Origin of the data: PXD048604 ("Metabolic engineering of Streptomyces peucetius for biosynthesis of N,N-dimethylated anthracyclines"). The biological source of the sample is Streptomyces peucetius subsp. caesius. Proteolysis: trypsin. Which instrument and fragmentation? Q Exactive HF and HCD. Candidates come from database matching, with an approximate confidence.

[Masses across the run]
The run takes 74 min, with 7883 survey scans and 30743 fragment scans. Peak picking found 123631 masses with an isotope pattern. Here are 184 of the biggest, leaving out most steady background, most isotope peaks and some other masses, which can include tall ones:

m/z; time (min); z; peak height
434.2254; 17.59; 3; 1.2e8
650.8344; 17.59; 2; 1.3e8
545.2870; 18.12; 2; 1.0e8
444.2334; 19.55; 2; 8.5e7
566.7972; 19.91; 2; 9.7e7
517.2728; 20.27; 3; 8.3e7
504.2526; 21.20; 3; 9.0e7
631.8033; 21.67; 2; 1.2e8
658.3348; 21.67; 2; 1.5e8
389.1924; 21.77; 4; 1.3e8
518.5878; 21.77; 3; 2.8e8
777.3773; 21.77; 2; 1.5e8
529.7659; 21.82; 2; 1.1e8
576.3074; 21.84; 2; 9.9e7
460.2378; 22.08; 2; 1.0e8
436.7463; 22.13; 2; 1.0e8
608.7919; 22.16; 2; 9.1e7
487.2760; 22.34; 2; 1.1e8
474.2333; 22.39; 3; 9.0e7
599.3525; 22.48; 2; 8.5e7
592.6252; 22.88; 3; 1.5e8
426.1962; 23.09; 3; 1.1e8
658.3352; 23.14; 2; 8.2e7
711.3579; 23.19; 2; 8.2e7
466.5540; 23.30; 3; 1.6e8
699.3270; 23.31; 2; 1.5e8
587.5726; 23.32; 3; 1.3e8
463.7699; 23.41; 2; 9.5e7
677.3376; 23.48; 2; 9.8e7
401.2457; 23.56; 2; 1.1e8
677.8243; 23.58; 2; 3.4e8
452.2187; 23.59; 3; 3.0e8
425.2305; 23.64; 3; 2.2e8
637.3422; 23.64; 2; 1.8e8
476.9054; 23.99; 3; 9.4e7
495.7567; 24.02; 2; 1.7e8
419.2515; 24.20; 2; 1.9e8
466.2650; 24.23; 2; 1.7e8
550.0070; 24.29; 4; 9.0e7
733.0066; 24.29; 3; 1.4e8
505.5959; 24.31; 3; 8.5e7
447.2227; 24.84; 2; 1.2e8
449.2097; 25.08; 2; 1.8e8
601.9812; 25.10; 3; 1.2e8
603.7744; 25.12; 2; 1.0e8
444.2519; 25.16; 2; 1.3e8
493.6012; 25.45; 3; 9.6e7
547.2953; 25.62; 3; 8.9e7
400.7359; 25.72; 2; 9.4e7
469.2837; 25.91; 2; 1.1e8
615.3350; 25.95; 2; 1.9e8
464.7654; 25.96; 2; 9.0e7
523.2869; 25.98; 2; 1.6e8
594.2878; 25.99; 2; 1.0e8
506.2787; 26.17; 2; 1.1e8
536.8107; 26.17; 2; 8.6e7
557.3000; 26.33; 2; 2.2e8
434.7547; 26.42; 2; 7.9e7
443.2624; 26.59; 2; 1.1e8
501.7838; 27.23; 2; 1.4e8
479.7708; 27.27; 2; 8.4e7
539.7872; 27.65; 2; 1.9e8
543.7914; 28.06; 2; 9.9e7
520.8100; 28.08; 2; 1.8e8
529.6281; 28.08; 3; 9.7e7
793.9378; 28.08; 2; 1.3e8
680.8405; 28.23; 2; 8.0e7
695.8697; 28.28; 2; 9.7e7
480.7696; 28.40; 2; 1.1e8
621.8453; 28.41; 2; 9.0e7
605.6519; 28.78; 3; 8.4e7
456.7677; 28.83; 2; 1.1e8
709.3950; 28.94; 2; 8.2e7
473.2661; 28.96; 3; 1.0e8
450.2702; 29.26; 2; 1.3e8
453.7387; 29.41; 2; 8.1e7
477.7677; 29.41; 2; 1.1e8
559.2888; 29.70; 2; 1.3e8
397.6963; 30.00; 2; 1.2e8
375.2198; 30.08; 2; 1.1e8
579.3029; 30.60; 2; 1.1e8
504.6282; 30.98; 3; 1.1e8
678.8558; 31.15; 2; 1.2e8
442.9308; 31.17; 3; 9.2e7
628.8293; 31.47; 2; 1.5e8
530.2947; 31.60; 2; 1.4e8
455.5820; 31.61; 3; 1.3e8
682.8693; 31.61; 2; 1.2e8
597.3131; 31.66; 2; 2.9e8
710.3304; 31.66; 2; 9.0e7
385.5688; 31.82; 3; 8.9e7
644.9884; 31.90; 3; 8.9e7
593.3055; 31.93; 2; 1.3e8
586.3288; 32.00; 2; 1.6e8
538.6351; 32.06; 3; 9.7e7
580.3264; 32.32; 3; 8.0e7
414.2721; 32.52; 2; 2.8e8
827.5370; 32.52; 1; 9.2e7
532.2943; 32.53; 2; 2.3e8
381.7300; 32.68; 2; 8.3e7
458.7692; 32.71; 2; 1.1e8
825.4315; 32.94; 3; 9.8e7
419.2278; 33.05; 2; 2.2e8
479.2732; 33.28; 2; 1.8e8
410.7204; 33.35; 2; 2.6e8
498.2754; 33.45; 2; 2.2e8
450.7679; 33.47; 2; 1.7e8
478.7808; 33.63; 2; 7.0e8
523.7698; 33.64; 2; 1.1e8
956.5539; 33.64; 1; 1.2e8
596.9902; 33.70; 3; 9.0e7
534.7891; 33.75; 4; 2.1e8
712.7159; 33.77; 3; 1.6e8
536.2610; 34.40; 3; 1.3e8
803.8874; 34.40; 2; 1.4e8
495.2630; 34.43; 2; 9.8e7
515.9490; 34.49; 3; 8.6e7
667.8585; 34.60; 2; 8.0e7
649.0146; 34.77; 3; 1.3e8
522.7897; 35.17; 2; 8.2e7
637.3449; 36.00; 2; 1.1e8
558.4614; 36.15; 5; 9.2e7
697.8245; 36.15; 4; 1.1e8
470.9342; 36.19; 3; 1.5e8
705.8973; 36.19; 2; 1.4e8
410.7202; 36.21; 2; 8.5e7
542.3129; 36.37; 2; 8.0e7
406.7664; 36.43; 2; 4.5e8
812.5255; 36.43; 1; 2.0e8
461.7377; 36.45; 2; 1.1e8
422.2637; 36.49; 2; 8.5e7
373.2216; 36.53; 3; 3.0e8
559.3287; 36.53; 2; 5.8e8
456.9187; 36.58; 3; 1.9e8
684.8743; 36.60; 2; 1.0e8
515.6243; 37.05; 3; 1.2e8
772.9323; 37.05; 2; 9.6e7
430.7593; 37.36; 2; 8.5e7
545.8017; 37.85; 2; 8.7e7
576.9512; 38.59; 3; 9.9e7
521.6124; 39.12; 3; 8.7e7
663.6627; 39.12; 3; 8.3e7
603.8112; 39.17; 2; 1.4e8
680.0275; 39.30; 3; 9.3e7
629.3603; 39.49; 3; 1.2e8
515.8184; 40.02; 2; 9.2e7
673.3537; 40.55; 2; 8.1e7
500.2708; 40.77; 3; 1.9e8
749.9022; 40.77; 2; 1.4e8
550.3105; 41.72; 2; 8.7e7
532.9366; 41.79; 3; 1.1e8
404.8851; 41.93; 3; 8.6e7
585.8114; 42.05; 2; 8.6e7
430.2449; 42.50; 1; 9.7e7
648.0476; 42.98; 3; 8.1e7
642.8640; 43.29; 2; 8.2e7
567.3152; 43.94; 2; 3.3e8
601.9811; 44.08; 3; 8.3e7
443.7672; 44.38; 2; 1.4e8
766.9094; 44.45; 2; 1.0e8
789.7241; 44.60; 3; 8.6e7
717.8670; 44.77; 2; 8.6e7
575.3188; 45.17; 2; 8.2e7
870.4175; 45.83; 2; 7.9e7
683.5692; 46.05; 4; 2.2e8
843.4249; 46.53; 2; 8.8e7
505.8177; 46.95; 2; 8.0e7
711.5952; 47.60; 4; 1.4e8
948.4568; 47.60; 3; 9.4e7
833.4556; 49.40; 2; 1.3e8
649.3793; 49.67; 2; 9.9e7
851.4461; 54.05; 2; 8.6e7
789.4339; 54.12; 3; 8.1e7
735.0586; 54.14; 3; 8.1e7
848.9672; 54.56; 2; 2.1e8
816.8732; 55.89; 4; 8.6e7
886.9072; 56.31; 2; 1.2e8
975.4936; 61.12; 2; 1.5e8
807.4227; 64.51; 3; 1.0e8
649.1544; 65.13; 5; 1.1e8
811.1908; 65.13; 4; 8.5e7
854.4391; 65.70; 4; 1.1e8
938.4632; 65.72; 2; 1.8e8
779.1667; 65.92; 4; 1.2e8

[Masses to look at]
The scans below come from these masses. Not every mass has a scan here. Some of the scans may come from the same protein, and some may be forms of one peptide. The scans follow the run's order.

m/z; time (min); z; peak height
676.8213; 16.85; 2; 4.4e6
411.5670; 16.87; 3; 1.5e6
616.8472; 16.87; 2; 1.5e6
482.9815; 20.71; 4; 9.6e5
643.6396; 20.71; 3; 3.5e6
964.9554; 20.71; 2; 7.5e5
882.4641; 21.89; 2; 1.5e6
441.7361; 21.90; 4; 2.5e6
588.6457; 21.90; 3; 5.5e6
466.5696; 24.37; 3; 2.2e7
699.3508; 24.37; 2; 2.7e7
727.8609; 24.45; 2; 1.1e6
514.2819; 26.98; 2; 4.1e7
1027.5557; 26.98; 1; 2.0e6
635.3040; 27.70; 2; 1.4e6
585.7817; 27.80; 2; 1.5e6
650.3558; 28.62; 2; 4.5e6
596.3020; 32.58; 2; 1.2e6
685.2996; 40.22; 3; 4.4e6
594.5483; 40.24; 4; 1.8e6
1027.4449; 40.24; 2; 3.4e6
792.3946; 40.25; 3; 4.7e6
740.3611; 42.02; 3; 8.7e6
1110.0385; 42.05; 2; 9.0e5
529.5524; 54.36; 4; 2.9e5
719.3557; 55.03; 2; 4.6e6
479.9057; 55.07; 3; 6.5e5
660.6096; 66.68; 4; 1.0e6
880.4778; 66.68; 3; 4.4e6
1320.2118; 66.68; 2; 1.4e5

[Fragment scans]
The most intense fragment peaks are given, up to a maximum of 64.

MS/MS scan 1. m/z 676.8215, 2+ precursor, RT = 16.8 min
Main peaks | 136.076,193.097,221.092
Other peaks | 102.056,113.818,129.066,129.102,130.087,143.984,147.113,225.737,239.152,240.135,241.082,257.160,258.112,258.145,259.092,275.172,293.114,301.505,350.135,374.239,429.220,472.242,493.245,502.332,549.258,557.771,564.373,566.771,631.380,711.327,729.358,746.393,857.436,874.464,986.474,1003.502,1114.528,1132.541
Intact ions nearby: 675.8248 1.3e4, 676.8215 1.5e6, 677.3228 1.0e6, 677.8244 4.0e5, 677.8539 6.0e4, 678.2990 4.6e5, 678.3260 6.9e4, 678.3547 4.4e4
Fragment annotation:
ion	m/z
y_1 +K	147.11
y_2 +Q	275.17
y_3 +V	374.24
y_4 +K	502.33
y_5 +E	631.38
y_6 +D	746.39
y_7 +Q	874.46
y_8 +E	1003.50
y_9 +E	1132.54
y_9(2+)	566.77
b_2 +GY	221.09
b_3 +E	350.14
y_1-H2O	129.10
y_1-NH3	130.09
y_2-H2O	257.16
y_2-NH3	258.15
y_7-NH3	857.44
y_7-NH3(2+)	429.22
y_8-NH3	986.47
y_8-H2O(2+)	493.25
y_9-H2O	1114.53
y_9-H2O(2+)	557.77
a_2	193.10
EE-H2O internal	241.08
EE internal	259.09
YE internal	293.11
DEKV internal	472.24
immonium E	102.06
immonium Y	136.08
What it could be:
1. GYEEQDEKVQK | very high, 99%
Source protein: DNA-directed RNA polymerase subunit beta' (rpoC, A0ABY6I9X6)

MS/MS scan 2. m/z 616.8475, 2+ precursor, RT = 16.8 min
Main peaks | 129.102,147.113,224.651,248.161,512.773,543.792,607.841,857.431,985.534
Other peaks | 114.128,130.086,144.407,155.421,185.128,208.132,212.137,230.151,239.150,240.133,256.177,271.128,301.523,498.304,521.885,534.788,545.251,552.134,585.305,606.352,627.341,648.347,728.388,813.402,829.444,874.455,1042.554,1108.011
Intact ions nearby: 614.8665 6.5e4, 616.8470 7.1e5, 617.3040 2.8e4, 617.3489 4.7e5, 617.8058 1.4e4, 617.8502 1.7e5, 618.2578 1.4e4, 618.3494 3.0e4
Fragment annotation:
ion	m/z
y_1 +K	147.11
y_2 +T	248.16
y_5 +TEK	606.35
b_2 +VR	256.18
b_4 +IE	498.30
b_5 +E	627.34
b_6 +T	728.39
b_7 +E	857.43
b_8 +K	985.53
b_9(2+) +T	543.79
y_1-H2O	129.10
y_1-NH3	130.09
y_2-H2O	230.15
b_2-NH3	239.15
b_9-H2O(2+)	534.79
a_7	829.44
precursor-H2O(2+)	607.84
What it could be:
1. VRIEETEKTK | very high, 99%
Source protein: DNA-directed RNA polymerase subunit beta' (rpoC, A0ABY6I9X6)

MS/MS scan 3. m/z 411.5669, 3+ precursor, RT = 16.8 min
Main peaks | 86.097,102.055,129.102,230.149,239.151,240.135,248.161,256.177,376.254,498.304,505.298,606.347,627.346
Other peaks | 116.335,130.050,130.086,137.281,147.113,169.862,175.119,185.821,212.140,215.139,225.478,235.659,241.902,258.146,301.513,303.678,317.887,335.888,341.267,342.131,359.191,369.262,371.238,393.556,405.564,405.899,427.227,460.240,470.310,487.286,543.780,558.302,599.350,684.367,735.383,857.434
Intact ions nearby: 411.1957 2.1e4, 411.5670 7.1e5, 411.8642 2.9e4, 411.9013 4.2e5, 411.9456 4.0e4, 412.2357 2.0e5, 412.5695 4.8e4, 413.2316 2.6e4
The same neutral mass as scan 2, in a different charge state and at about the same time. Shared peaks include that scan's b_2, b_4, b_5, b_7, y_1, y_2 and y_5.
Fragment annotation:
ion	m/z
y_1 +K	147.11
y_2 +T	248.16
y_3 +K	376.25
y_4 +E	505.30
y_5 +T	606.35
y_5(2+)	303.68
y_6 +E	735.38
b_2 +VR	256.18
b_3 +I	369.26
b_4 +E	498.30
b_5 +E	627.35
b_7 +TE	857.43
y_1-H2O	129.10
y_1-NH3	130.09
y_2-H2O	230.15
y_4-H2O	487.29
y_6-H2O(2+)	359.19
y_9-H2O(2+)	558.30
b_2-NH3	239.15
a_3	341.27
a_4	470.31
a_5	599.35
precursor-H2O(3+)	405.56
EK-H2O internal	240.14
EK internal	258.15
TEKT internal	460.24
immonium L/I	86.10
immonium E	102.06
precursor-H2O(3+)+i	405.90
What it could be:
1. VRIEETEKTK | very high, 99%
Source protein: DNA-directed RNA polymerase subunit beta' (rpoC, A0ABY6I9X6)

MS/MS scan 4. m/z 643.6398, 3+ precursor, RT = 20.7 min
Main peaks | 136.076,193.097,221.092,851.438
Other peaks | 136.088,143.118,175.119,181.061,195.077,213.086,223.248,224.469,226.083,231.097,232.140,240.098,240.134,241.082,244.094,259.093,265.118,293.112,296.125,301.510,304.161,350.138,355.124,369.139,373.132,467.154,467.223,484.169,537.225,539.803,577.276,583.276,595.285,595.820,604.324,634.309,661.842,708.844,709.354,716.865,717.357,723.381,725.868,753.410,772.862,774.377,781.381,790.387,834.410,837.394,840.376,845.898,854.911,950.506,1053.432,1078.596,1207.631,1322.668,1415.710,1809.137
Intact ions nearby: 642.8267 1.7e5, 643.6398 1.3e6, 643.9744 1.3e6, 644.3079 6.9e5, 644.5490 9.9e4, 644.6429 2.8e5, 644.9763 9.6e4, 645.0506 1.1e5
Compared with scan 1, the neutral mass is about 576.27 Da heavier. Shared peaks include that scan's b_2 and b_3. Shifted by that mass: scan 1's y_1 to 723.38 (y_5 here), y_2 to 851.44 (y_6 here), y_3 to 950.51 (y_7 here), y_4 to 1078.60 (y_8 here), y_5 to 1207.63 (y_9 here).
Fragment annotation:
ion	m/z
y_1 +R	175.12
y_2 +E	304.16
y_3 +Y	467.22
y_4 +Q	595.29
y_5 +K	723.38
y_6 +Q	851.44
y_7 +V	950.51
y_8 +K	1078.60
y_8(2+)	539.80
y_9 +E	1207.63
y_9(2+)	604.32
y_10 +D	1322.67
y_10(2+)	661.84
y_11(2+) +Q	725.87
y_12(2+) +E	790.39
y_13(2+) +E	854.91
b_2 +GY	221.09
b_3 +E	350.14
y_4-H2O	577.28
y_6-NH3	834.41
y_9-NH3(2+)	595.82
y_11-H2O(2+)	716.87
y_11-NH3(2+)	717.36
y_12-H2O(2+)	781.38
y_13-H2O(2+)	845.90
a_2	193.10
EE-CO internal	231.10
EE-H2O internal	241.08
QD internal	244.09
EE internal	259.09
YE-CO internal	265.12
YE internal	293.11
immonium Y	136.08
What it could be:
1. GYEEQDEKVQKQYER | very high, 99%
Source protein: DNA-directed RNA polymerase subunit beta' (rpoC, A0ABY6I9X6)

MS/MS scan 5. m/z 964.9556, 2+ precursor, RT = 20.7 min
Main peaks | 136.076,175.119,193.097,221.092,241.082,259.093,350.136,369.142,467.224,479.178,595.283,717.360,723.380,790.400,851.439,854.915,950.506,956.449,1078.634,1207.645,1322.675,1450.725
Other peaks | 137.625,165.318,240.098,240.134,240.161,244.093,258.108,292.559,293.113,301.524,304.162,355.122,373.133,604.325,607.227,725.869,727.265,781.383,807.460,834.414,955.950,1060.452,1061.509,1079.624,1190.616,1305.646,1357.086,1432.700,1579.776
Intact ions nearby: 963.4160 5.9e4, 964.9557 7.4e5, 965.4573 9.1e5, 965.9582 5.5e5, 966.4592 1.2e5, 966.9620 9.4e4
The same neutral mass as scan 4, at another charge and at about the same time. The peaks in common include that scan's y_5, y_6, y_7, y_9, y_9(2+), y_10, y_11(2+) and y_13(2+).
Fragment annotation:
ion	m/z
y_1 +R	175.12
y_2 +E	304.16
y_3 +Y	467.22
y_4 +Q	595.28
y_5 +K	723.38
y_6 +Q	851.44
y_7 +V	950.51
y_9 +EK	1207.65
y_9(2+)	604.33
y_10 +D	1322.68
y_11 +Q	1450.73
y_11(2+)	725.87
y_12 +E	1579.78
y_13(2+) +E	854.92
b_2 +GY	221.09
b_3 +E	350.14
b_4 +E	479.18
y_6-NH3	834.41
y_9-NH3	1190.62
y_10-NH3	1305.65
y_11-NH3(2+)	717.36
y_12-H2O(2+)	781.38
b_9-H2O	1060.45
a_2	193.10
precursor-H2O(2+)	955.95
precursor-NH3(2+)	956.45
EQ-H2O internal	240.10
EE-H2O internal	241.08
QD internal	244.09
EQ internal	258.11
EE internal	259.09
YE internal	293.11
EQD-H2O internal	355.12
EQD internal	373.13
immonium Y	136.08
What it could be:
1. GYEEQDEKVQKQYER | very high, 99%
Source protein: DNA-directed RNA polymerase subunit beta' (rpoC, A0ABY6I9X6)

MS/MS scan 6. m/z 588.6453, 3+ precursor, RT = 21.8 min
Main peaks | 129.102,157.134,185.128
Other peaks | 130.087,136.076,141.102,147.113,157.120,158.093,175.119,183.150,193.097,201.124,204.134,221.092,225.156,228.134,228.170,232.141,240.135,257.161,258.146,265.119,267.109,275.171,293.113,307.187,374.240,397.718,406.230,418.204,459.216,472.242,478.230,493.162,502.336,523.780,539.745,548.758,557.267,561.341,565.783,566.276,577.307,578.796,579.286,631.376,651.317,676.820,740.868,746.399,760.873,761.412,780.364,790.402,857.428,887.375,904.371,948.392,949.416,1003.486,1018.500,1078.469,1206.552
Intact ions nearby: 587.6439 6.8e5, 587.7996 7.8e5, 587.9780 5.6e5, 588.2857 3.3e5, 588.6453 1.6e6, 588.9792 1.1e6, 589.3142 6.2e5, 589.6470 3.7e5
Relative to scan 1, this peptide measures about 411.29 Da heavier. The peaks in common include that scan's y_1, y_2, y_3, y_4, y_5 and y_6. Moved by the same mass: scan 1's b_3 to 761.41 (b_7 here).
Fragment annotation:
ion	m/z
y_1 +K	147.11
y_2 +Q	275.17
y_3 +V	374.24
y_4 +K	502.34
y_5 +E	631.38
y_6 +D	746.40
y_11(2+)	676.82
y_12(2+) +K	740.87
y_13(2+) +V	790.40
b_2 +AI	185.13
b_7	761.41
y_1-H2O	129.10
y_1-NH3	130.09
y_2-H2O	257.16
y_2-NH3	258.15
y_5-H2O(2+)	307.19
y_7-NH3	857.43
a_2	157.13
DEKV internal	472.24
KGYE internal	478.23
immonium Y	136.08
What it could be:
1. AIVKGYEEQDEKVQK | very high, 99%
Source protein: DNA-directed RNA polymerase subunit beta' (rpoC, A0ABY6I9X6)

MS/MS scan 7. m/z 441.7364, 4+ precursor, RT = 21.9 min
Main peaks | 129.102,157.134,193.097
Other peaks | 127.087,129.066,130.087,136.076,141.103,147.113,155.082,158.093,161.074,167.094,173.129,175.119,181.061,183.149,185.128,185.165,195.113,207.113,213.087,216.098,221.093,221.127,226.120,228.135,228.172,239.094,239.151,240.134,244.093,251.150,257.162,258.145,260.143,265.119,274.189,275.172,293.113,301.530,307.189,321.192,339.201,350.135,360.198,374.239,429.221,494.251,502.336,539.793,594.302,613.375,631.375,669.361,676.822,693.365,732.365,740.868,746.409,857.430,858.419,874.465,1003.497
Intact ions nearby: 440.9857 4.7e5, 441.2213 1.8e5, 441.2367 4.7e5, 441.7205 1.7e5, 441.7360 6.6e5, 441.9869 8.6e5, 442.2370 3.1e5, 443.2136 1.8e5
The same neutral mass as scan 6, at another charge and at about the same time. Recurring here: scan 6's y_1, y_2, y_3, y_4, y_5, y_6, y_11(2+) and y_12(2+).
Fragment annotation:
ion	m/z
y_1 +K	147.11
y_2 +Q	275.17
y_3 +V	374.24
y_4 +K	502.34
y_5 +E	631.38
y_6 +D	746.41
y_7 +Q	874.47
y_11(2+)	676.82
y_12(2+) +K	740.87
y_12(3+)	494.25
b_2 +AI	185.13
y_1-H2O	129.10
y_1-NH3	130.09
y_2-H2O	257.16
y_2-NH3	258.15
y_5-H2O(2+)	307.19
y_7-NH3	857.43
y_7-NH3(2+)	429.22
a_2	157.13
GYE internal	350.14
immonium Y	136.08
What it could be:
1. AIVKGYEEQDEKVQK | very high, 99%
Source protein: DNA-directed RNA polymerase subunit beta' (rpoC, A0ABY6I9X6)

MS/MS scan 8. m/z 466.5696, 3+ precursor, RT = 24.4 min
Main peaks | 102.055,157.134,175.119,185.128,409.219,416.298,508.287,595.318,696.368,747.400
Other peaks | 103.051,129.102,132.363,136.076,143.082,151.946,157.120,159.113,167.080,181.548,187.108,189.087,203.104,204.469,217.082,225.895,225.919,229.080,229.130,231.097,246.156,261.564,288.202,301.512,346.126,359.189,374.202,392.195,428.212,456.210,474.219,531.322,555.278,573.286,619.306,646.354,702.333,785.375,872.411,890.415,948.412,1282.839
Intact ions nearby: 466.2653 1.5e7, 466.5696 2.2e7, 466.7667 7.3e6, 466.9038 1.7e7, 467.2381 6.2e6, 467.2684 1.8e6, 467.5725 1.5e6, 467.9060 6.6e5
Fragment annotation:
ion	m/z
y_1 +R	175.12
y_2 +A	246.16
y_3 +Y	409.22
y_4 +V	508.29
y_5 +S	595.32
y_6 +T	696.37
b_3 +KTE	359.19
b_4 +D	474.22
b_5 +V	573.29
b_6 +E	702.33
b_8 +TS	890.42
y_2-NH3	229.13
y_3-NH3	392.20
b_4-H2O	456.21
b_5-H2O	555.28
b_7-H2O	785.38
TED internal	346.13
immonium E	102.06
immonium Y	136.08
What it could be:
1. KTEDVETSVYAR | very high, 99%
Source protein: DNA-directed RNA polymerase subunit beta' (rpoC, A0ABY6I9X6)

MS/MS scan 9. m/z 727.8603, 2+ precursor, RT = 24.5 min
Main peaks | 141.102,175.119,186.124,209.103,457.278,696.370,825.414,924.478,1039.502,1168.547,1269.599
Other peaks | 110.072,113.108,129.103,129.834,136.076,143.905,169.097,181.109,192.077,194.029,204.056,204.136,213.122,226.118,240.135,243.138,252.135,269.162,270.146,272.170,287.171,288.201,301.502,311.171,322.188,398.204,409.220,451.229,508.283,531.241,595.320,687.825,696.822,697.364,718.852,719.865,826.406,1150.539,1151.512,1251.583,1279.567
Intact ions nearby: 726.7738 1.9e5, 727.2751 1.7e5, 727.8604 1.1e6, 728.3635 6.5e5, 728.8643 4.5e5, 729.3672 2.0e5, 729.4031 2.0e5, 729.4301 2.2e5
Compared with scan 8, the neutral mass is about 57.02 Da heavier. Recurring here: that scan's y_1, y_3, y_4, y_5 and y_6. Shifted by that mass: scan 8's b_4 to 531.24.
Fragment annotation:
ion	m/z
y_1 +R	175.12
y_3 +YA	409.22
y_4 +V	508.28
y_5 +S	595.32
y_6 +T	696.37
y_7 +E	825.41
y_8 +V	924.48
y_9 +D	1039.50
y_10 +E	1168.55
y_11 +T	1269.60
b_1 +[+57.0215]-K	186.12
b_2 +T	287.17
b_4 +ED	531.24
y_10-H2O	1150.54
y_10-NH3	1151.51
y_11-H2O	1251.58
b_2-H2O	269.16
b_2-NH3	270.15
b_3-H2O	398.20
precursor-H2O(2+)	718.85
immonium Y	136.08
What it could be:
1. [+57.0215]-KTEDVETSVYAR | low, 60%
2. K[+57.0215]TEDVETSVYAR | very low, 30%
Localization is not certain.
Source protein: DNA-directed RNA polymerase subunit beta' (rpoC, A0ABY6I9X6)

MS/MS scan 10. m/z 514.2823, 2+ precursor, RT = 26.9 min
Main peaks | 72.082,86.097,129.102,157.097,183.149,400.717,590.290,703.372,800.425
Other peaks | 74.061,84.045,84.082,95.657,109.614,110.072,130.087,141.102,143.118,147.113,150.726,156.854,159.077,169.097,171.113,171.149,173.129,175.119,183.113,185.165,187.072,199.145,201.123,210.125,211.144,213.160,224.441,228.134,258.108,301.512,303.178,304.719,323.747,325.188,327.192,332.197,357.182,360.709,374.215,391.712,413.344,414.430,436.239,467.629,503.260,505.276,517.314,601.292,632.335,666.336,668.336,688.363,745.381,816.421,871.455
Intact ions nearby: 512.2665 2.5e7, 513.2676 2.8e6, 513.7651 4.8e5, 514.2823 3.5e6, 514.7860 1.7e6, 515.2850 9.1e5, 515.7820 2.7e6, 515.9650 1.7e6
Fragment annotation:
ion	m/z
y_1 +R	175.12
y_3 +AG	303.18
y_4 +A	374.22
y_5 +E	503.26
y_6 +S	590.29
y_7 +I	703.37
y_8 +P	800.43
y_8(2+)	400.72
y_9(2+) +A	436.24
b_2 +GV	157.10
b_3 +A	228.13
b_4 +P	325.19
y_8-H2O(2+)	391.71
b_3-H2O	210.13
a_2	129.10
precursor-H2O(2+)	505.28
AP-CO internal	141.10
VA-CO internal	143.12
AP internal	169.10
VA internal	171.11
IS-CO internal	173.13
IS-H2O internal	183.11
PI-CO internal	183.15
IS internal	201.12
PI internal	211.14
immonium V	72.08
immonium E-H2O	84.05
immonium L/I	86.10
What it could be:
1. GVAPISEAAGR | very high, 99%
Source protein: DNA-directed RNA polymerase subunit beta' (rpoC, A0ABY6I9X6)

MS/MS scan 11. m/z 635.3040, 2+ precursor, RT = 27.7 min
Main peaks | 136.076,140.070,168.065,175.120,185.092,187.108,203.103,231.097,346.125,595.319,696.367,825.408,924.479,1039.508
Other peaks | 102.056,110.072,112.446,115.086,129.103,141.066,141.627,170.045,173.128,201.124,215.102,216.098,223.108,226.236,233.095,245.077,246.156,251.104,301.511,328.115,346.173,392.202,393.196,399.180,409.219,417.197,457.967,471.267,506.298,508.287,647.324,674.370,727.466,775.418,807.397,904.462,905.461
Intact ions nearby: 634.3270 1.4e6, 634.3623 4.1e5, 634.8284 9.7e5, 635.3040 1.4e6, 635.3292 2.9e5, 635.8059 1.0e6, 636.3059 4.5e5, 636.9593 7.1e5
Against scan 8, the neutral mass is about 128.09 Da lighter. Shared peaks include scan 8's y_1, y_2, y_3, y_4, y_5 and y_6. Shifted by that mass: that scan's b_3 to 231.10 (b_2 here), b_4 to 346.13 (b_3 here).
Fragment annotation:
ion	m/z
y_1 +R	175.12
y_2 +A	246.16
y_3 +Y	409.22
y_4 +V	508.29
y_5 +S	595.32
y_6 +T	696.37
y_7 +E	825.41
y_8 +V	924.48
y_9 +D	1039.51
b_2 +TE	231.10
b_3 +D	346.13
y_7-H2O	807.40
b_3-H2O	328.12
a_2	203.10
SV internal	187.11
DV internal	215.10
ED internal	245.08
VETS internal	417.20
immonium E	102.06
immonium Y	136.08
What it could be:
1. TEDVETSVYAR | very high, 99%
Source protein: DNA-directed RNA polymerase subunit beta' (rpoC, A0ABY6I9X6)

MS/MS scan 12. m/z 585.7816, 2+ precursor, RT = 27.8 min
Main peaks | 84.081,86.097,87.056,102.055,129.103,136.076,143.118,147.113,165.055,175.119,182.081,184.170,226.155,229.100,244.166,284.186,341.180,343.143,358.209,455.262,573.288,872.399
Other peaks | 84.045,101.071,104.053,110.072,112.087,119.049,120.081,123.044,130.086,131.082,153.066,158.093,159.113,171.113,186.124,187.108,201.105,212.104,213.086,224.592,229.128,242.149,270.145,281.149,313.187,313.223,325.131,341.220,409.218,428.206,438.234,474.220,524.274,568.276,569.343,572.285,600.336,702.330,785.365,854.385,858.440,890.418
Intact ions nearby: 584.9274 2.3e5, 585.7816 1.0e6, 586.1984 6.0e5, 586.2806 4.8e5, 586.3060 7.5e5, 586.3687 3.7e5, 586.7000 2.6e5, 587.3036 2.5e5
Against scan 8, the neutral mass is about 227.14 Da lighter. Recurring here: scan 8's b_4, b_5, b_6 and b_8. Shifted by that mass: scan 8's y_3 to 182.08 (y_1 here), y_4 to 281.15 (y_2 here).
Fragment annotation:
ion	m/z
y_1 +Y	182.08
y_2 +V	281.15
b_4	474.22
b_5 +V	573.29
b_6 +E	702.33
b_8 +TS	890.42
b_3-H2O	341.18
b_7-H2O	785.37
b_8-H2O	872.40
immonium E-H2O	84.05
immonium K-NH3	84.08
immonium E	102.06
immonium Y	136.08
What it could be:
1. KTEDVETSVY | very high, 99%
Source protein: DNA-directed RNA polymerase subunit beta' (rpoC, A0ABY6I9X6)

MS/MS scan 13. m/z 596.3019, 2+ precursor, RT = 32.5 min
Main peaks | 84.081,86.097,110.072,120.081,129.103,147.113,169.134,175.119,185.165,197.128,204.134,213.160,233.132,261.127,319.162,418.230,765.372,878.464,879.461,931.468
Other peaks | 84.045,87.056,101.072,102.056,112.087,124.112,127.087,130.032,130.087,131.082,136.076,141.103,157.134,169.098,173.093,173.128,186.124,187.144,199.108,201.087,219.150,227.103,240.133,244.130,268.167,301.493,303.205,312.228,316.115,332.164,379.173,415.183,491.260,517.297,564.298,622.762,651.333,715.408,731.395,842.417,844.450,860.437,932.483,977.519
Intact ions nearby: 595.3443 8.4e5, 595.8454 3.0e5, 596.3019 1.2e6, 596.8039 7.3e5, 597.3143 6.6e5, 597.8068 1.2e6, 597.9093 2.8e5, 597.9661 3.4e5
Fragment annotation:
ion	m/z
y_1 +K	147.11
y_2 +G	204.13
y_3 +D	319.16
y_4 +V	418.23
y_5 +V	517.30
y_7 +DV	731.40
y_8 +E	860.44
y_9 +A	931.47
b_2 +M[+15.9949]L	261.13
b_3 +A	332.16
y_1-H2O	129.10
y_1-NH3	130.09
y_2-H2O	186.12
b_2-CH4SO	197.13
b_3-CH4SO	268.17
a_2	233.13
precursor-CH4SO(2+)	564.30
AED internal	316.12
AEDV internal	415.18
immonium E-H2O	84.05
immonium K-NH3	84.08
immonium L/I	86.10
immonium E	102.06
What it could be:
1. M[+15.9949]LAEDVVVDGK | very high, 99%
Source protein: DNA-directed RNA polymerase subunit beta' (rpoC, A0ABY6I9X6)

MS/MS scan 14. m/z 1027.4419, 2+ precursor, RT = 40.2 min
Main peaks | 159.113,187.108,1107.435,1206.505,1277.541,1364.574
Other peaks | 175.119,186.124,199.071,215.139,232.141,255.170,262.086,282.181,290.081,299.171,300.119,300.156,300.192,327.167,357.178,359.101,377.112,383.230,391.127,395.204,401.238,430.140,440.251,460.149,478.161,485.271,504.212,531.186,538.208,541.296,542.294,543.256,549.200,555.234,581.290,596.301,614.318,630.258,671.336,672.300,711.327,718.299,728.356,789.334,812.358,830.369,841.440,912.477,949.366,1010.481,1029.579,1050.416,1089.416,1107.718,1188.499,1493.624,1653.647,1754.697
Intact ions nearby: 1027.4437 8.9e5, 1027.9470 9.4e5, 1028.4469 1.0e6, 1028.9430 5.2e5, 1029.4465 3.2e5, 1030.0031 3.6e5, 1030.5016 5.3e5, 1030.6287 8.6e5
Fragment annotation:
ion	m/z
y_1 +R	175.12
y_2 +G	232.14
y_3 +Y	395.20
y_4 +C[+57.0215]	555.23
y_5 +Y	718.30
y_6 +A	789.33
y_7 +C[+57.0215]	949.37
y_8 +T	1050.42
y_9 +G	1107.44
y_10 +V	1206.51
y_11 +A	1277.54
y_12 +S	1364.57
y_13 +E	1493.62
y_14 +C[+57.0215]	1653.65
y_15 +T	1754.70
b_2 +SV	187.11
b_3 +L	300.19
b_4 +T	401.24
y_4-NH3	538.21
y_9-H2O	1089.42
y_10-H2O	1188.50
b_3-H2O	282.18
b_4-H2O	383.23
b_5-H2O	543.26
b_6-H2O	672.30
b_8-H2O	830.37
a_2	159.11
LT internal	215.14
TC[+57.0215] internal	262.09
C[+57.0215]E internal	290.08
C[+57.0215]ES-H2O internal	359.10
C[+57.0215]ES internal	377.11
TC[+57.0215]E internal	391.13
TC[+57.0215]ES internal	478.16
LTC[+57.0215]E internal	504.21
What it could be:
1. SVLTC[+57.0215]ESAVGTC[+57.0215]AYC[+57.0215]YGR | very high, 99%
Source protein: DNA-directed RNA polymerase subunit beta' (rpoC, A0ABY6I9X6)

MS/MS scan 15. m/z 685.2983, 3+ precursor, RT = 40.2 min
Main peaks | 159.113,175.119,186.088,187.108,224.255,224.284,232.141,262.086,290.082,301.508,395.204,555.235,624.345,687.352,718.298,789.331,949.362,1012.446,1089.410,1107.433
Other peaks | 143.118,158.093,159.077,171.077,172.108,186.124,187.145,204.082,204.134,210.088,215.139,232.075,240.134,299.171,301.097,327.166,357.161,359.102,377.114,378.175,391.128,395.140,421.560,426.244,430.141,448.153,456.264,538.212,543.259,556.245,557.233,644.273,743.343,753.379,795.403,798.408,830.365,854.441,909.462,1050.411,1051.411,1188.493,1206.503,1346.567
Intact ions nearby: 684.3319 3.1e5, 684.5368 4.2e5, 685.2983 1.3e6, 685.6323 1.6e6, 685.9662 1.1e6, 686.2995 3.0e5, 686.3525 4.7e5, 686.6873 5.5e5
The same neutral mass as scan 14, in a different charge state and at about the same time. Recurring here: that scan's y_3, y_4, y_5, y_6, y_7, y_8, y_9 and y_10.
Fragment annotation:
ion	m/z
y_1 +R	175.12
y_2 +G	232.14
y_3 +Y	395.20
y_4 +C[+57.0215]	555.24
y_5 +Y	718.30
y_6 +A	789.33
y_7 +C[+57.0215]	949.36
y_8 +T	1050.41
y_9 +G	1107.43
y_10 +V	1206.50
b_2 +SV	187.11
y_1-NH3	158.09
y_3-NH3	378.18
y_4-NH3	538.21
y_10-H2O	1188.49
y_12-H2O	1346.57
b_5-H2O	543.26
b_8-H2O	830.37
a_2	159.11
SA internal	159.08
LT-CO internal	187.15
LT internal	215.14
C[+57.0215]A internal	232.08
TC[+57.0215] internal	262.09
C[+57.0215]E internal	290.08
C[+57.0215]ES-H2O internal	359.10
C[+57.0215]ES internal	377.11
TC[+57.0215]E internal	391.13
C[+57.0215]AY internal	395.14
C[+57.0215]ESA internal	448.15
y_8+i	1051.41
What it could be:
1. SVLTC[+57.0215]ESAVGTC[+57.0215]AYC[+57.0215]YGR | very high, 99%
Source protein: DNA-directed RNA polymerase subunit beta' (rpoC, A0ABY6I9X6)

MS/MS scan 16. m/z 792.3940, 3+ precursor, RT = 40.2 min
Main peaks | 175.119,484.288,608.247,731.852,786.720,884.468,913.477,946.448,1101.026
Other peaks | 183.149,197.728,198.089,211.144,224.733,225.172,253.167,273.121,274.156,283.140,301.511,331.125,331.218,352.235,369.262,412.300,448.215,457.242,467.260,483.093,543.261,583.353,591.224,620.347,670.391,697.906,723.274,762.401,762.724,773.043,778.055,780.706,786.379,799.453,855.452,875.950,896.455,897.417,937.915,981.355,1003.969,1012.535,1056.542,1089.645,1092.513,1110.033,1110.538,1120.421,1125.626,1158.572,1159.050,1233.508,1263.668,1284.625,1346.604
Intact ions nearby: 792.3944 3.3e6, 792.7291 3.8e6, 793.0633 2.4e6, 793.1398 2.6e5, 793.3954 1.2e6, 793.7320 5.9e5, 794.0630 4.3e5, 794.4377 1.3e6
Fragment annotation:
ion	m/z
y_1 +R	175.12
y_4 +GTD	448.22
y_5 +C[+57.0215]	608.25
y_6 +D	723.27
y_8 +EE	981.36
y_12(2+)	731.85
y_16(2+)	946.45
y_17(2+) +D	1003.97
y_19(2+) +LV	1110.03
b_3 +RLV	369.26
b_4 +D	484.29
b_5 +V	583.35
b_6 +S	670.39
b_8 +QD	913.48
b_8(2+)	457.24
b_9 +V	1012.54
b_10 +I	1125.63
b_12(2+) +IR	697.91
b_15(2+) +EED	884.47
b_19(2+)	1101.03
y_2-NH3	273.12
y_5-NH3	591.22
y_9-NH3	1120.42
y_10-NH3	1233.51
y_11-NH3	1346.60
b_2-NH3	253.17
b_3-NH3	352.24
b_4-NH3	467.26
b_8-NH3	896.46
b_15-NH3(2+)	875.95
b_19-NH3(2+)	1092.51
precursor-H2O(3+)	786.38
precursor-NH3(3+)	786.72
SQD internal	331.13
y_19(2+)+i	1110.54
What it could be:
1. RLVDVSQDVIIREEDC[+57.0215]GTDR | very high, 99%
Source protein: DNA-directed RNA polymerase subunit beta' (rpoC, A0ABY6I9X6)

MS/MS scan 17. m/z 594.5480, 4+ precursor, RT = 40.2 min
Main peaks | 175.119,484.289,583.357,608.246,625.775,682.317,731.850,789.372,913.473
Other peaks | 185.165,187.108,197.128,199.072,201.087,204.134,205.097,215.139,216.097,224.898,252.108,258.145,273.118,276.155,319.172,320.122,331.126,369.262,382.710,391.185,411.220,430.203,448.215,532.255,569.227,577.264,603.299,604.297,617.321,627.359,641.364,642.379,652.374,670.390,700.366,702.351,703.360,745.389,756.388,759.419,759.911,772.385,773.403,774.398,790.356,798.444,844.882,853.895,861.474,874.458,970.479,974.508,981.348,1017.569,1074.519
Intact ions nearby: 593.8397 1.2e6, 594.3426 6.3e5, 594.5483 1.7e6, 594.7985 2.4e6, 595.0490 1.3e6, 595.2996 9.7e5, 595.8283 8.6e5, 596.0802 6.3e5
The same neutral mass as scan 16, in a different charge state and at about the same time. The peaks in common include scan 16's b_5, b_6, b_8, y_1, y_4, y_5, y_8 and y_12(2+).
Fragment annotation:
ion	m/z
y_1 +R	175.12
y_4 +GTD	448.22
y_5 +C[+57.0215]	608.25
y_8 +EED	981.35
y_9(2+) +R	569.23
y_10(2+) +I	625.78
y_11(2+) +I	682.32
y_12(2+) +V	731.85
y_13(2+) +D	789.37
b_3 +RLV	369.26
b_4 +D	484.29
b_5 +V	583.36
b_6 +S	670.39
b_7 +Q	798.44
b_8 +D	913.47
y_2-NH3	273.12
y_4-H2O	430.20
y_4-NH3(2+)	216.10
y_14-NH3(2+)	844.88
b_6-H2O	652.37
VS internal	187.11
SQD internal	331.13
What it could be:
1. RLVDVSQDVIIREEDC[+57.0215]GTDR | very high, 99%
Source protein: DNA-directed RNA polymerase subunit beta' (rpoC, A0ABY6I9X6)

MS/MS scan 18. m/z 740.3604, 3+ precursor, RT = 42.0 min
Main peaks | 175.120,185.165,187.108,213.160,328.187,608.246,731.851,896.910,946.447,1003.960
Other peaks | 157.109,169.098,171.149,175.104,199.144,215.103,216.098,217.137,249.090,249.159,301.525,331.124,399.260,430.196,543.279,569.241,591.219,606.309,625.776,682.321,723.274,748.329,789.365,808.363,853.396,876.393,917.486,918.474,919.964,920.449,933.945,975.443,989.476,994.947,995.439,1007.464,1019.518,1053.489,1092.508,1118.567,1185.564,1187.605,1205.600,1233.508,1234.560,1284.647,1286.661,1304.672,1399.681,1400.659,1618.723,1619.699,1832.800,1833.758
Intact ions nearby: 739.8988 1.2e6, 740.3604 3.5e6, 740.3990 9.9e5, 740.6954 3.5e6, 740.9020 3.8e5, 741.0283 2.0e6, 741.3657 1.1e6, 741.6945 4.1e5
Relative to scan 16, this peptide measures about 156.10 Da lighter. Shared peaks include scan 16's y_1, y_5, y_6, y_12(2+), y_16(2+) and y_17(2+). Moved by the same mass: that scan's b_3 to 213.16 (b_2 here), b_4 to 328.19 (b_3 here).
Fragment annotation:
ion	m/z
y_1 +R	175.12
y_5	608.25
y_6 +D	723.27
y_10(2+)	625.78
y_11(2+) +I	682.32
y_12(2+) +V	731.85
y_13(2+) +D	789.37
y_14(2+) +Q	853.40
y_15(2+) +S	896.91
y_16(2+) +V	946.45
y_17(2+) +D	1003.96
y_18(2+) +V	1053.49
b_2 +LV	213.16
b_3 +D	328.19
y_1-H2O	157.11
y_4-NH3(2+)	216.10
y_5-NH3	591.22
y_10-NH3	1233.51
y_17-H2O(2+)	994.95
y_17-NH3(2+)	995.44
a_2	185.17
VS-H2O internal	169.10
VS internal	187.11
VD internal	215.10
SQD internal	331.12
DVSQ internal	430.20
What it could be:
1. LVDVSQDVIIREEDC[+57.0215]GTDR | very high, 99%
Source protein: DNA-directed RNA polymerase subunit beta' (rpoC, A0ABY6I9X6)

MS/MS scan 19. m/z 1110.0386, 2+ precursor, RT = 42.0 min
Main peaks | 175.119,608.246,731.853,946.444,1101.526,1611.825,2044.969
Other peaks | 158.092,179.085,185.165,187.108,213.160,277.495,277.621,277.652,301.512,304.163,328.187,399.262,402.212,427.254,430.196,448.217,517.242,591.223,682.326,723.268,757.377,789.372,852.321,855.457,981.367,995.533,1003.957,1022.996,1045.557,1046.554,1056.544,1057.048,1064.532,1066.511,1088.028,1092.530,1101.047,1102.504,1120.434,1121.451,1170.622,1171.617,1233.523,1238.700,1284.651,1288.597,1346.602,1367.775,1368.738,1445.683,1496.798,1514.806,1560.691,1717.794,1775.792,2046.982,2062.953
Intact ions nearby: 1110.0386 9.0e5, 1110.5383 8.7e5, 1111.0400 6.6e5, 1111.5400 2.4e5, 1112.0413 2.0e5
Same neutral mass as scan 18, in a different charge state and at about the same time. Shared peaks include that scan's y_1, y_5, y_6, y_11(2+), y_12(2+), y_13(2+), y_16(2+) and y_17(2+).
Fragment annotation:
ion	m/z
y_1 +R	175.12
y_4 +GTD	448.22
y_5 +C[+57.0215]	608.25
y_6 +D	723.27
y_7 +E	852.32
y_8 +E	981.37
y_11(2+) +IIR	682.33
y_12(2+) +V	731.85
y_13(2+) +D	789.37
y_16(2+) +VSQ	946.44
y_17(2+) +D	1003.96
b_2 +LV	213.16
b_3 +D	328.19
b_4 +V	427.25
b_7 +SQD	757.38
b_11	1238.70
b_12 +E	1367.78
b_13 +E	1496.80
b_14 +D	1611.83
b_18	2044.97
b_18(2+)	1023.00
y_1-NH3	158.09
y_5-NH3	591.22
y_9-NH3	1120.43
y_10-NH3	1233.52
y_11-NH3	1346.60
y_12-NH3	1445.68
y_13-NH3	1560.69
y_15-NH3	1775.79
a_2	185.17
a_4	399.26
precursor-H2O(2+)	1101.05
precursor-NH3(2+)	1101.53
VS internal	187.11
DVSQ internal	430.20
What it could be:
1. LVDVSQDVIIREEDC[+57.0215]GTDR | very high, 99%
Source protein: DNA-directed RNA polymerase subunit beta' (rpoC, A0ABY6I9X6)

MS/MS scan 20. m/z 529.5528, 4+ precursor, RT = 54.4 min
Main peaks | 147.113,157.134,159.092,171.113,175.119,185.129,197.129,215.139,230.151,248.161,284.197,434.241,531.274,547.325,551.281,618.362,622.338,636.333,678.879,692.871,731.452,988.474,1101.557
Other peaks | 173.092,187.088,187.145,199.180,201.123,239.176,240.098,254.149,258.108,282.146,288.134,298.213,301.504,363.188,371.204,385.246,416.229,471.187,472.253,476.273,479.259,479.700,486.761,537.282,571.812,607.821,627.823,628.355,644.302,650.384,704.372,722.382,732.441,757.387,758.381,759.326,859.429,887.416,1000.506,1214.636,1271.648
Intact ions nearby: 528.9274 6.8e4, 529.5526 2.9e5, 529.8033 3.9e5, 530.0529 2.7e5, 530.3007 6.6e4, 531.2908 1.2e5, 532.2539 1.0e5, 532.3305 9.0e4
Fragment annotation:
ion	m/z
y_1 +K	147.11
y_2 +T	248.16
y_3 +W	434.24
y_4 +I	547.33
y_5 +A	618.36
y_6 +I	731.45
b_2 +GL	171.11
b_3 +I	284.20
b_4 +T	385.25
b_10(2+)	571.81
b_11 +E	1271.65
b_11(2+)	636.33
b_12(2+) +L	692.87
y_2-H2O	230.15
y_3-H2O	416.23
b_11-NH3(2+)	627.82
IA-CO internal	157.13
IA internal	185.13
IT-CO internal	187.15
IT-H2O internal	197.13
IT internal	215.14
QE-H2O internal	240.10
QE internal	258.11
WT internal	288.13
LIA internal	298.21
AIWT internal	472.25
immonium W	159.09
What it could be:
1. GLITKDERTQELIAIWTK | very high, 99%
Source protein: DNA-directed RNA polymerase subunit beta' (rpoC, A0ABY6I9X6)

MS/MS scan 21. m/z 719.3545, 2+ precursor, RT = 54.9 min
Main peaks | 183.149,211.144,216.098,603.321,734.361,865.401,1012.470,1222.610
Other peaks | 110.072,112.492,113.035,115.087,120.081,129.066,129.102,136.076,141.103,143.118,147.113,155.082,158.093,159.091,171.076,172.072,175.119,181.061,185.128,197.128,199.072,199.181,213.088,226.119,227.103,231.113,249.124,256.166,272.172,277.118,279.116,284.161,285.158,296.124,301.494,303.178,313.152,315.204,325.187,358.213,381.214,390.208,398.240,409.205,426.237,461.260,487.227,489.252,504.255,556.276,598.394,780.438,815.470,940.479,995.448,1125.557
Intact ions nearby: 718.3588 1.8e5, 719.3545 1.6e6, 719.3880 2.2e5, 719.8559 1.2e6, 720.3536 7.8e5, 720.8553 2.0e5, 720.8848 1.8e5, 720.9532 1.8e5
Fragment annotation:
ion	m/z
y_1 +R	175.12
y_3 +GA	303.18
y_4 +S	390.21
y_5 +N	504.26
y_6 +V	603.32
y_7 +M	734.36
y_8 +M	865.40
y_9 +F	1012.47
y_10 +I	1125.56
y_11 +P	1222.61
b_2 +TN	216.10
b_3 +P	313.15
b_4 +I	426.24
y_1-NH3	158.09
y_5-NH3	487.23
y_9-NH3	995.45
b_2-NH3	199.07
b_3-NH3	296.12
b_4-NH3	409.21
b_5-NH3	556.28
a_3	285.16
a_4	398.24
GA internal	129.07
PI-CO internal	183.15
PI internal	211.14
FM internal	279.12
NPI internal	325.19
PIF internal	358.21
PIFM internal	489.25
immonium F	120.08
What it could be:
1. TNPIFMMVNSGAR | very high, 99%
Source protein: DNA-directed RNA polymerase subunit beta' (rpoC, A0ABY6I9X6)

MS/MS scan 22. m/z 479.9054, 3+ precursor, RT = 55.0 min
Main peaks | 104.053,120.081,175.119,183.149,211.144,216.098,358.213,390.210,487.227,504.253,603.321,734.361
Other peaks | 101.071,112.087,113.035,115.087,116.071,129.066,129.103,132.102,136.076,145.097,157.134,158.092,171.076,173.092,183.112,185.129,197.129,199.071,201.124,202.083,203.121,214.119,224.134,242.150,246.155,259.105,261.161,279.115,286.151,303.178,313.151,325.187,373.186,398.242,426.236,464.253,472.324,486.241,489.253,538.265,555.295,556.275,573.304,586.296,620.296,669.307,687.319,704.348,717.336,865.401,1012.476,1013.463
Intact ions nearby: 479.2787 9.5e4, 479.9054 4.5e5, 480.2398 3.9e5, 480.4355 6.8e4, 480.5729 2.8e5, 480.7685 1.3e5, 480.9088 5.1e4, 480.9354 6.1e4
The same neutral mass as scan 21, in a different charge state and at about the same time. Shared peaks include scan 21's y_1, y_3, y_4, y_5, y_6, y_7, y_8 and y_9.
Fragment annotation:
ion	m/z
y_1 +R	175.12
y_2 +A	246.16
y_3 +G	303.18
y_4 +S	390.21
y_5 +N	504.25
y_6 +V	603.32
y_7 +M	734.36
y_8 +M	865.40
y_9 +F	1012.48
b_2 +TN	216.10
b_3 +P	313.15
b_4 +I	426.24
b_5 +F	573.30
b_6 +M	704.35
y_1-NH3	158.09
y_3-NH3	286.15
y_4-NH3	373.19
y_5-H2O	486.24
y_5-NH3	487.23
y_6-NH3	586.30
y_7-NH3	717.34
b_2-NH3	199.07
b_5-H2O	555.30
b_5-NH3	556.28
b_6-NH3	687.32
a_4	398.24
GA-CO internal	101.07
GA internal	129.07
PI-CO internal	183.15
NS internal	202.08
PI internal	211.14
VN internal	214.12
NSG internal	259.11
IF internal	261.16
FM internal	279.12
NPI internal	325.19
PIF internal	358.21
PIFM internal	489.25
PIFMM internal	620.30
immonium M	104.05
immonium R-NH3	112.09
immonium F	120.08
What it could be:
1. TNPIFMMVNSGAR | very high, 99%
Source protein: DNA-directed RNA polymerase subunit beta' (rpoC, A0ABY6I9X6)

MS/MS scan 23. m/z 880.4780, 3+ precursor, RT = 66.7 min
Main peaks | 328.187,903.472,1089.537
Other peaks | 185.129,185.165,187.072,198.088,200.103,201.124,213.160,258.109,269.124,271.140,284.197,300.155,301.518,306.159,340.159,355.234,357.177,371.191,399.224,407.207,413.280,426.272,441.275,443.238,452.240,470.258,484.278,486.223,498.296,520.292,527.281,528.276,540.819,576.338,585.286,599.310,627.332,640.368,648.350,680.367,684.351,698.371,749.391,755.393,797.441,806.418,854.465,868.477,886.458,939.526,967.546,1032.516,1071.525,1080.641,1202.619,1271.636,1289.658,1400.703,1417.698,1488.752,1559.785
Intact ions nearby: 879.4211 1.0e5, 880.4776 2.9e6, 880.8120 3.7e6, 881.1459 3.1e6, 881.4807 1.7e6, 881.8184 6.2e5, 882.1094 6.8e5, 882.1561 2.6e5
Fragment annotation:
ion	m/z
y_2 +MR	306.16
y_3 +T	407.21
y_4 +L	520.29
y_5 +Q	648.35
y_6 +T	749.39
y_7 +G	806.42
y_8 +P	903.47
y_8(2+)	452.24
y_9 +E	1032.52
y_10 +G	1089.54
y_11 +I	1202.62
y_12 +S	1289.66
y_13 +Q	1417.70
y_14 +A	1488.75
y_15 +A	1559.79
b_2 +LV	213.16
b_3 +D	328.19
b_4 +I	441.28
b_5 +G	498.30
b_6 +E	627.33
b_7 +A	698.37
b_8 +V	797.44
b_9 +G	854.47
b_10 +I	967.55
b_11 +I	1080.64
y_8-H2O(2+)	443.24
y_10-H2O	1071.53
y_12-H2O	1271.64
b_7-H2O	680.37
a_2	185.17
IA internal	185.13
GE internal	187.07
AQ internal	200.10
SI internal	201.12
GEA internal	258.11
AAQ internal	271.14
GII internal	284.20
IGE internal	300.16
GIIA internal	355.23
GEAV internal	357.18
IGEA internal	371.19
What it could be:
1. LVDIGEAVGIIAAQSIGEPGTQLTMR | very high, 99%
Source protein: DNA-directed RNA polymerase subunit beta' (rpoC, A0ABY6I9X6)

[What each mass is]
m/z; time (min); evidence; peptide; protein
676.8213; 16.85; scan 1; GYEEQDEKVQK; rpoC
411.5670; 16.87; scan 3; VRIEETEKTK; rpoC
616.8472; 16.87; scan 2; VRIEETEKTK; rpoC
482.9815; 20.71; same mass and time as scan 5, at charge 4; GYEEQDEKVQKQYER; rpoC
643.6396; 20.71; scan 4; GYEEQDEKVQKQYER; rpoC
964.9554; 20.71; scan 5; GYEEQDEKVQKQYER; rpoC
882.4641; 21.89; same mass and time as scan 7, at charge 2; AIVKGYEEQDEKVQK; rpoC
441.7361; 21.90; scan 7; AIVKGYEEQDEKVQK; rpoC
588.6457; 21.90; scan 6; AIVKGYEEQDEKVQK; rpoC
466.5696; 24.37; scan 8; KTEDVETSVYAR; rpoC
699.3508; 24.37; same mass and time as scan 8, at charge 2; KTEDVETSVYAR; rpoC
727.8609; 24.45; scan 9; [+57.0215]-KTEDVETSVYAR (site uncertain); rpoC
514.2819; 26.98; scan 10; GVAPISEAAGR; rpoC
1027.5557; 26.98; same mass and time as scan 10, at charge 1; GVAPISEAAGR; rpoC
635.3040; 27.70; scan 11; TEDVETSVYAR; rpoC
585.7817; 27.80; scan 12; KTEDVETSVY; rpoC
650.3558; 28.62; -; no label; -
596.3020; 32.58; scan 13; M[+15.9949]LAEDVVVDGK; rpoC
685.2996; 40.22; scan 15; SVLTC[+57.0215]ESAVGTC[+57.0215]AYC[+57.0215]YGR; rpoC
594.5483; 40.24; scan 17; RLVDVSQDVIIREEDC[+57.0215]GTDR; rpoC
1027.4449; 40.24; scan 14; SVLTC[+57.0215]ESAVGTC[+57.0215]AYC[+57.0215]YGR; rpoC
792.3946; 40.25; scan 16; RLVDVSQDVIIREEDC[+57.0215]GTDR; rpoC
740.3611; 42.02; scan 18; LVDVSQDVIIREEDC[+57.0215]GTDR; rpoC
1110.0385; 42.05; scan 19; LVDVSQDVIIREEDC[+57.0215]GTDR; rpoC
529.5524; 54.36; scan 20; GLITKDERTQELIAIWTK; rpoC
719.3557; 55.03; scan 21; TNPIFMMVNSGAR; rpoC
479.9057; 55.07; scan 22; TNPIFMMVNSGAR; rpoC
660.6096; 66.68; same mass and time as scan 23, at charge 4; LVDIGEAVGIIAAQSIGEPGTQLTMR; rpoC
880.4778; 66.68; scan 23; LVDIGEAVGIIAAQSIGEPGTQLTMR; rpoC
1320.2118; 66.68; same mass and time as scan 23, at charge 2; LVDIGEAVGIIAAQSIGEPGTQLTMR; rpoC

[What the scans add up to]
- Scans 1, 2, 3, 4, 5, 6, 7, 8, 9, 10, 11, 12, 13, 14, 15, 16, 17, 18, 19, 20, 21, 22 and 23: 15 peptides of DNA-directed RNA polymerase subunit beta' (rpoC, A0ABY6I9X6). These scans cover residues 739-775, 791-803, 871-890, 907-929, 958-975, 982-1007 and 1037-1057 of its 1299 residues.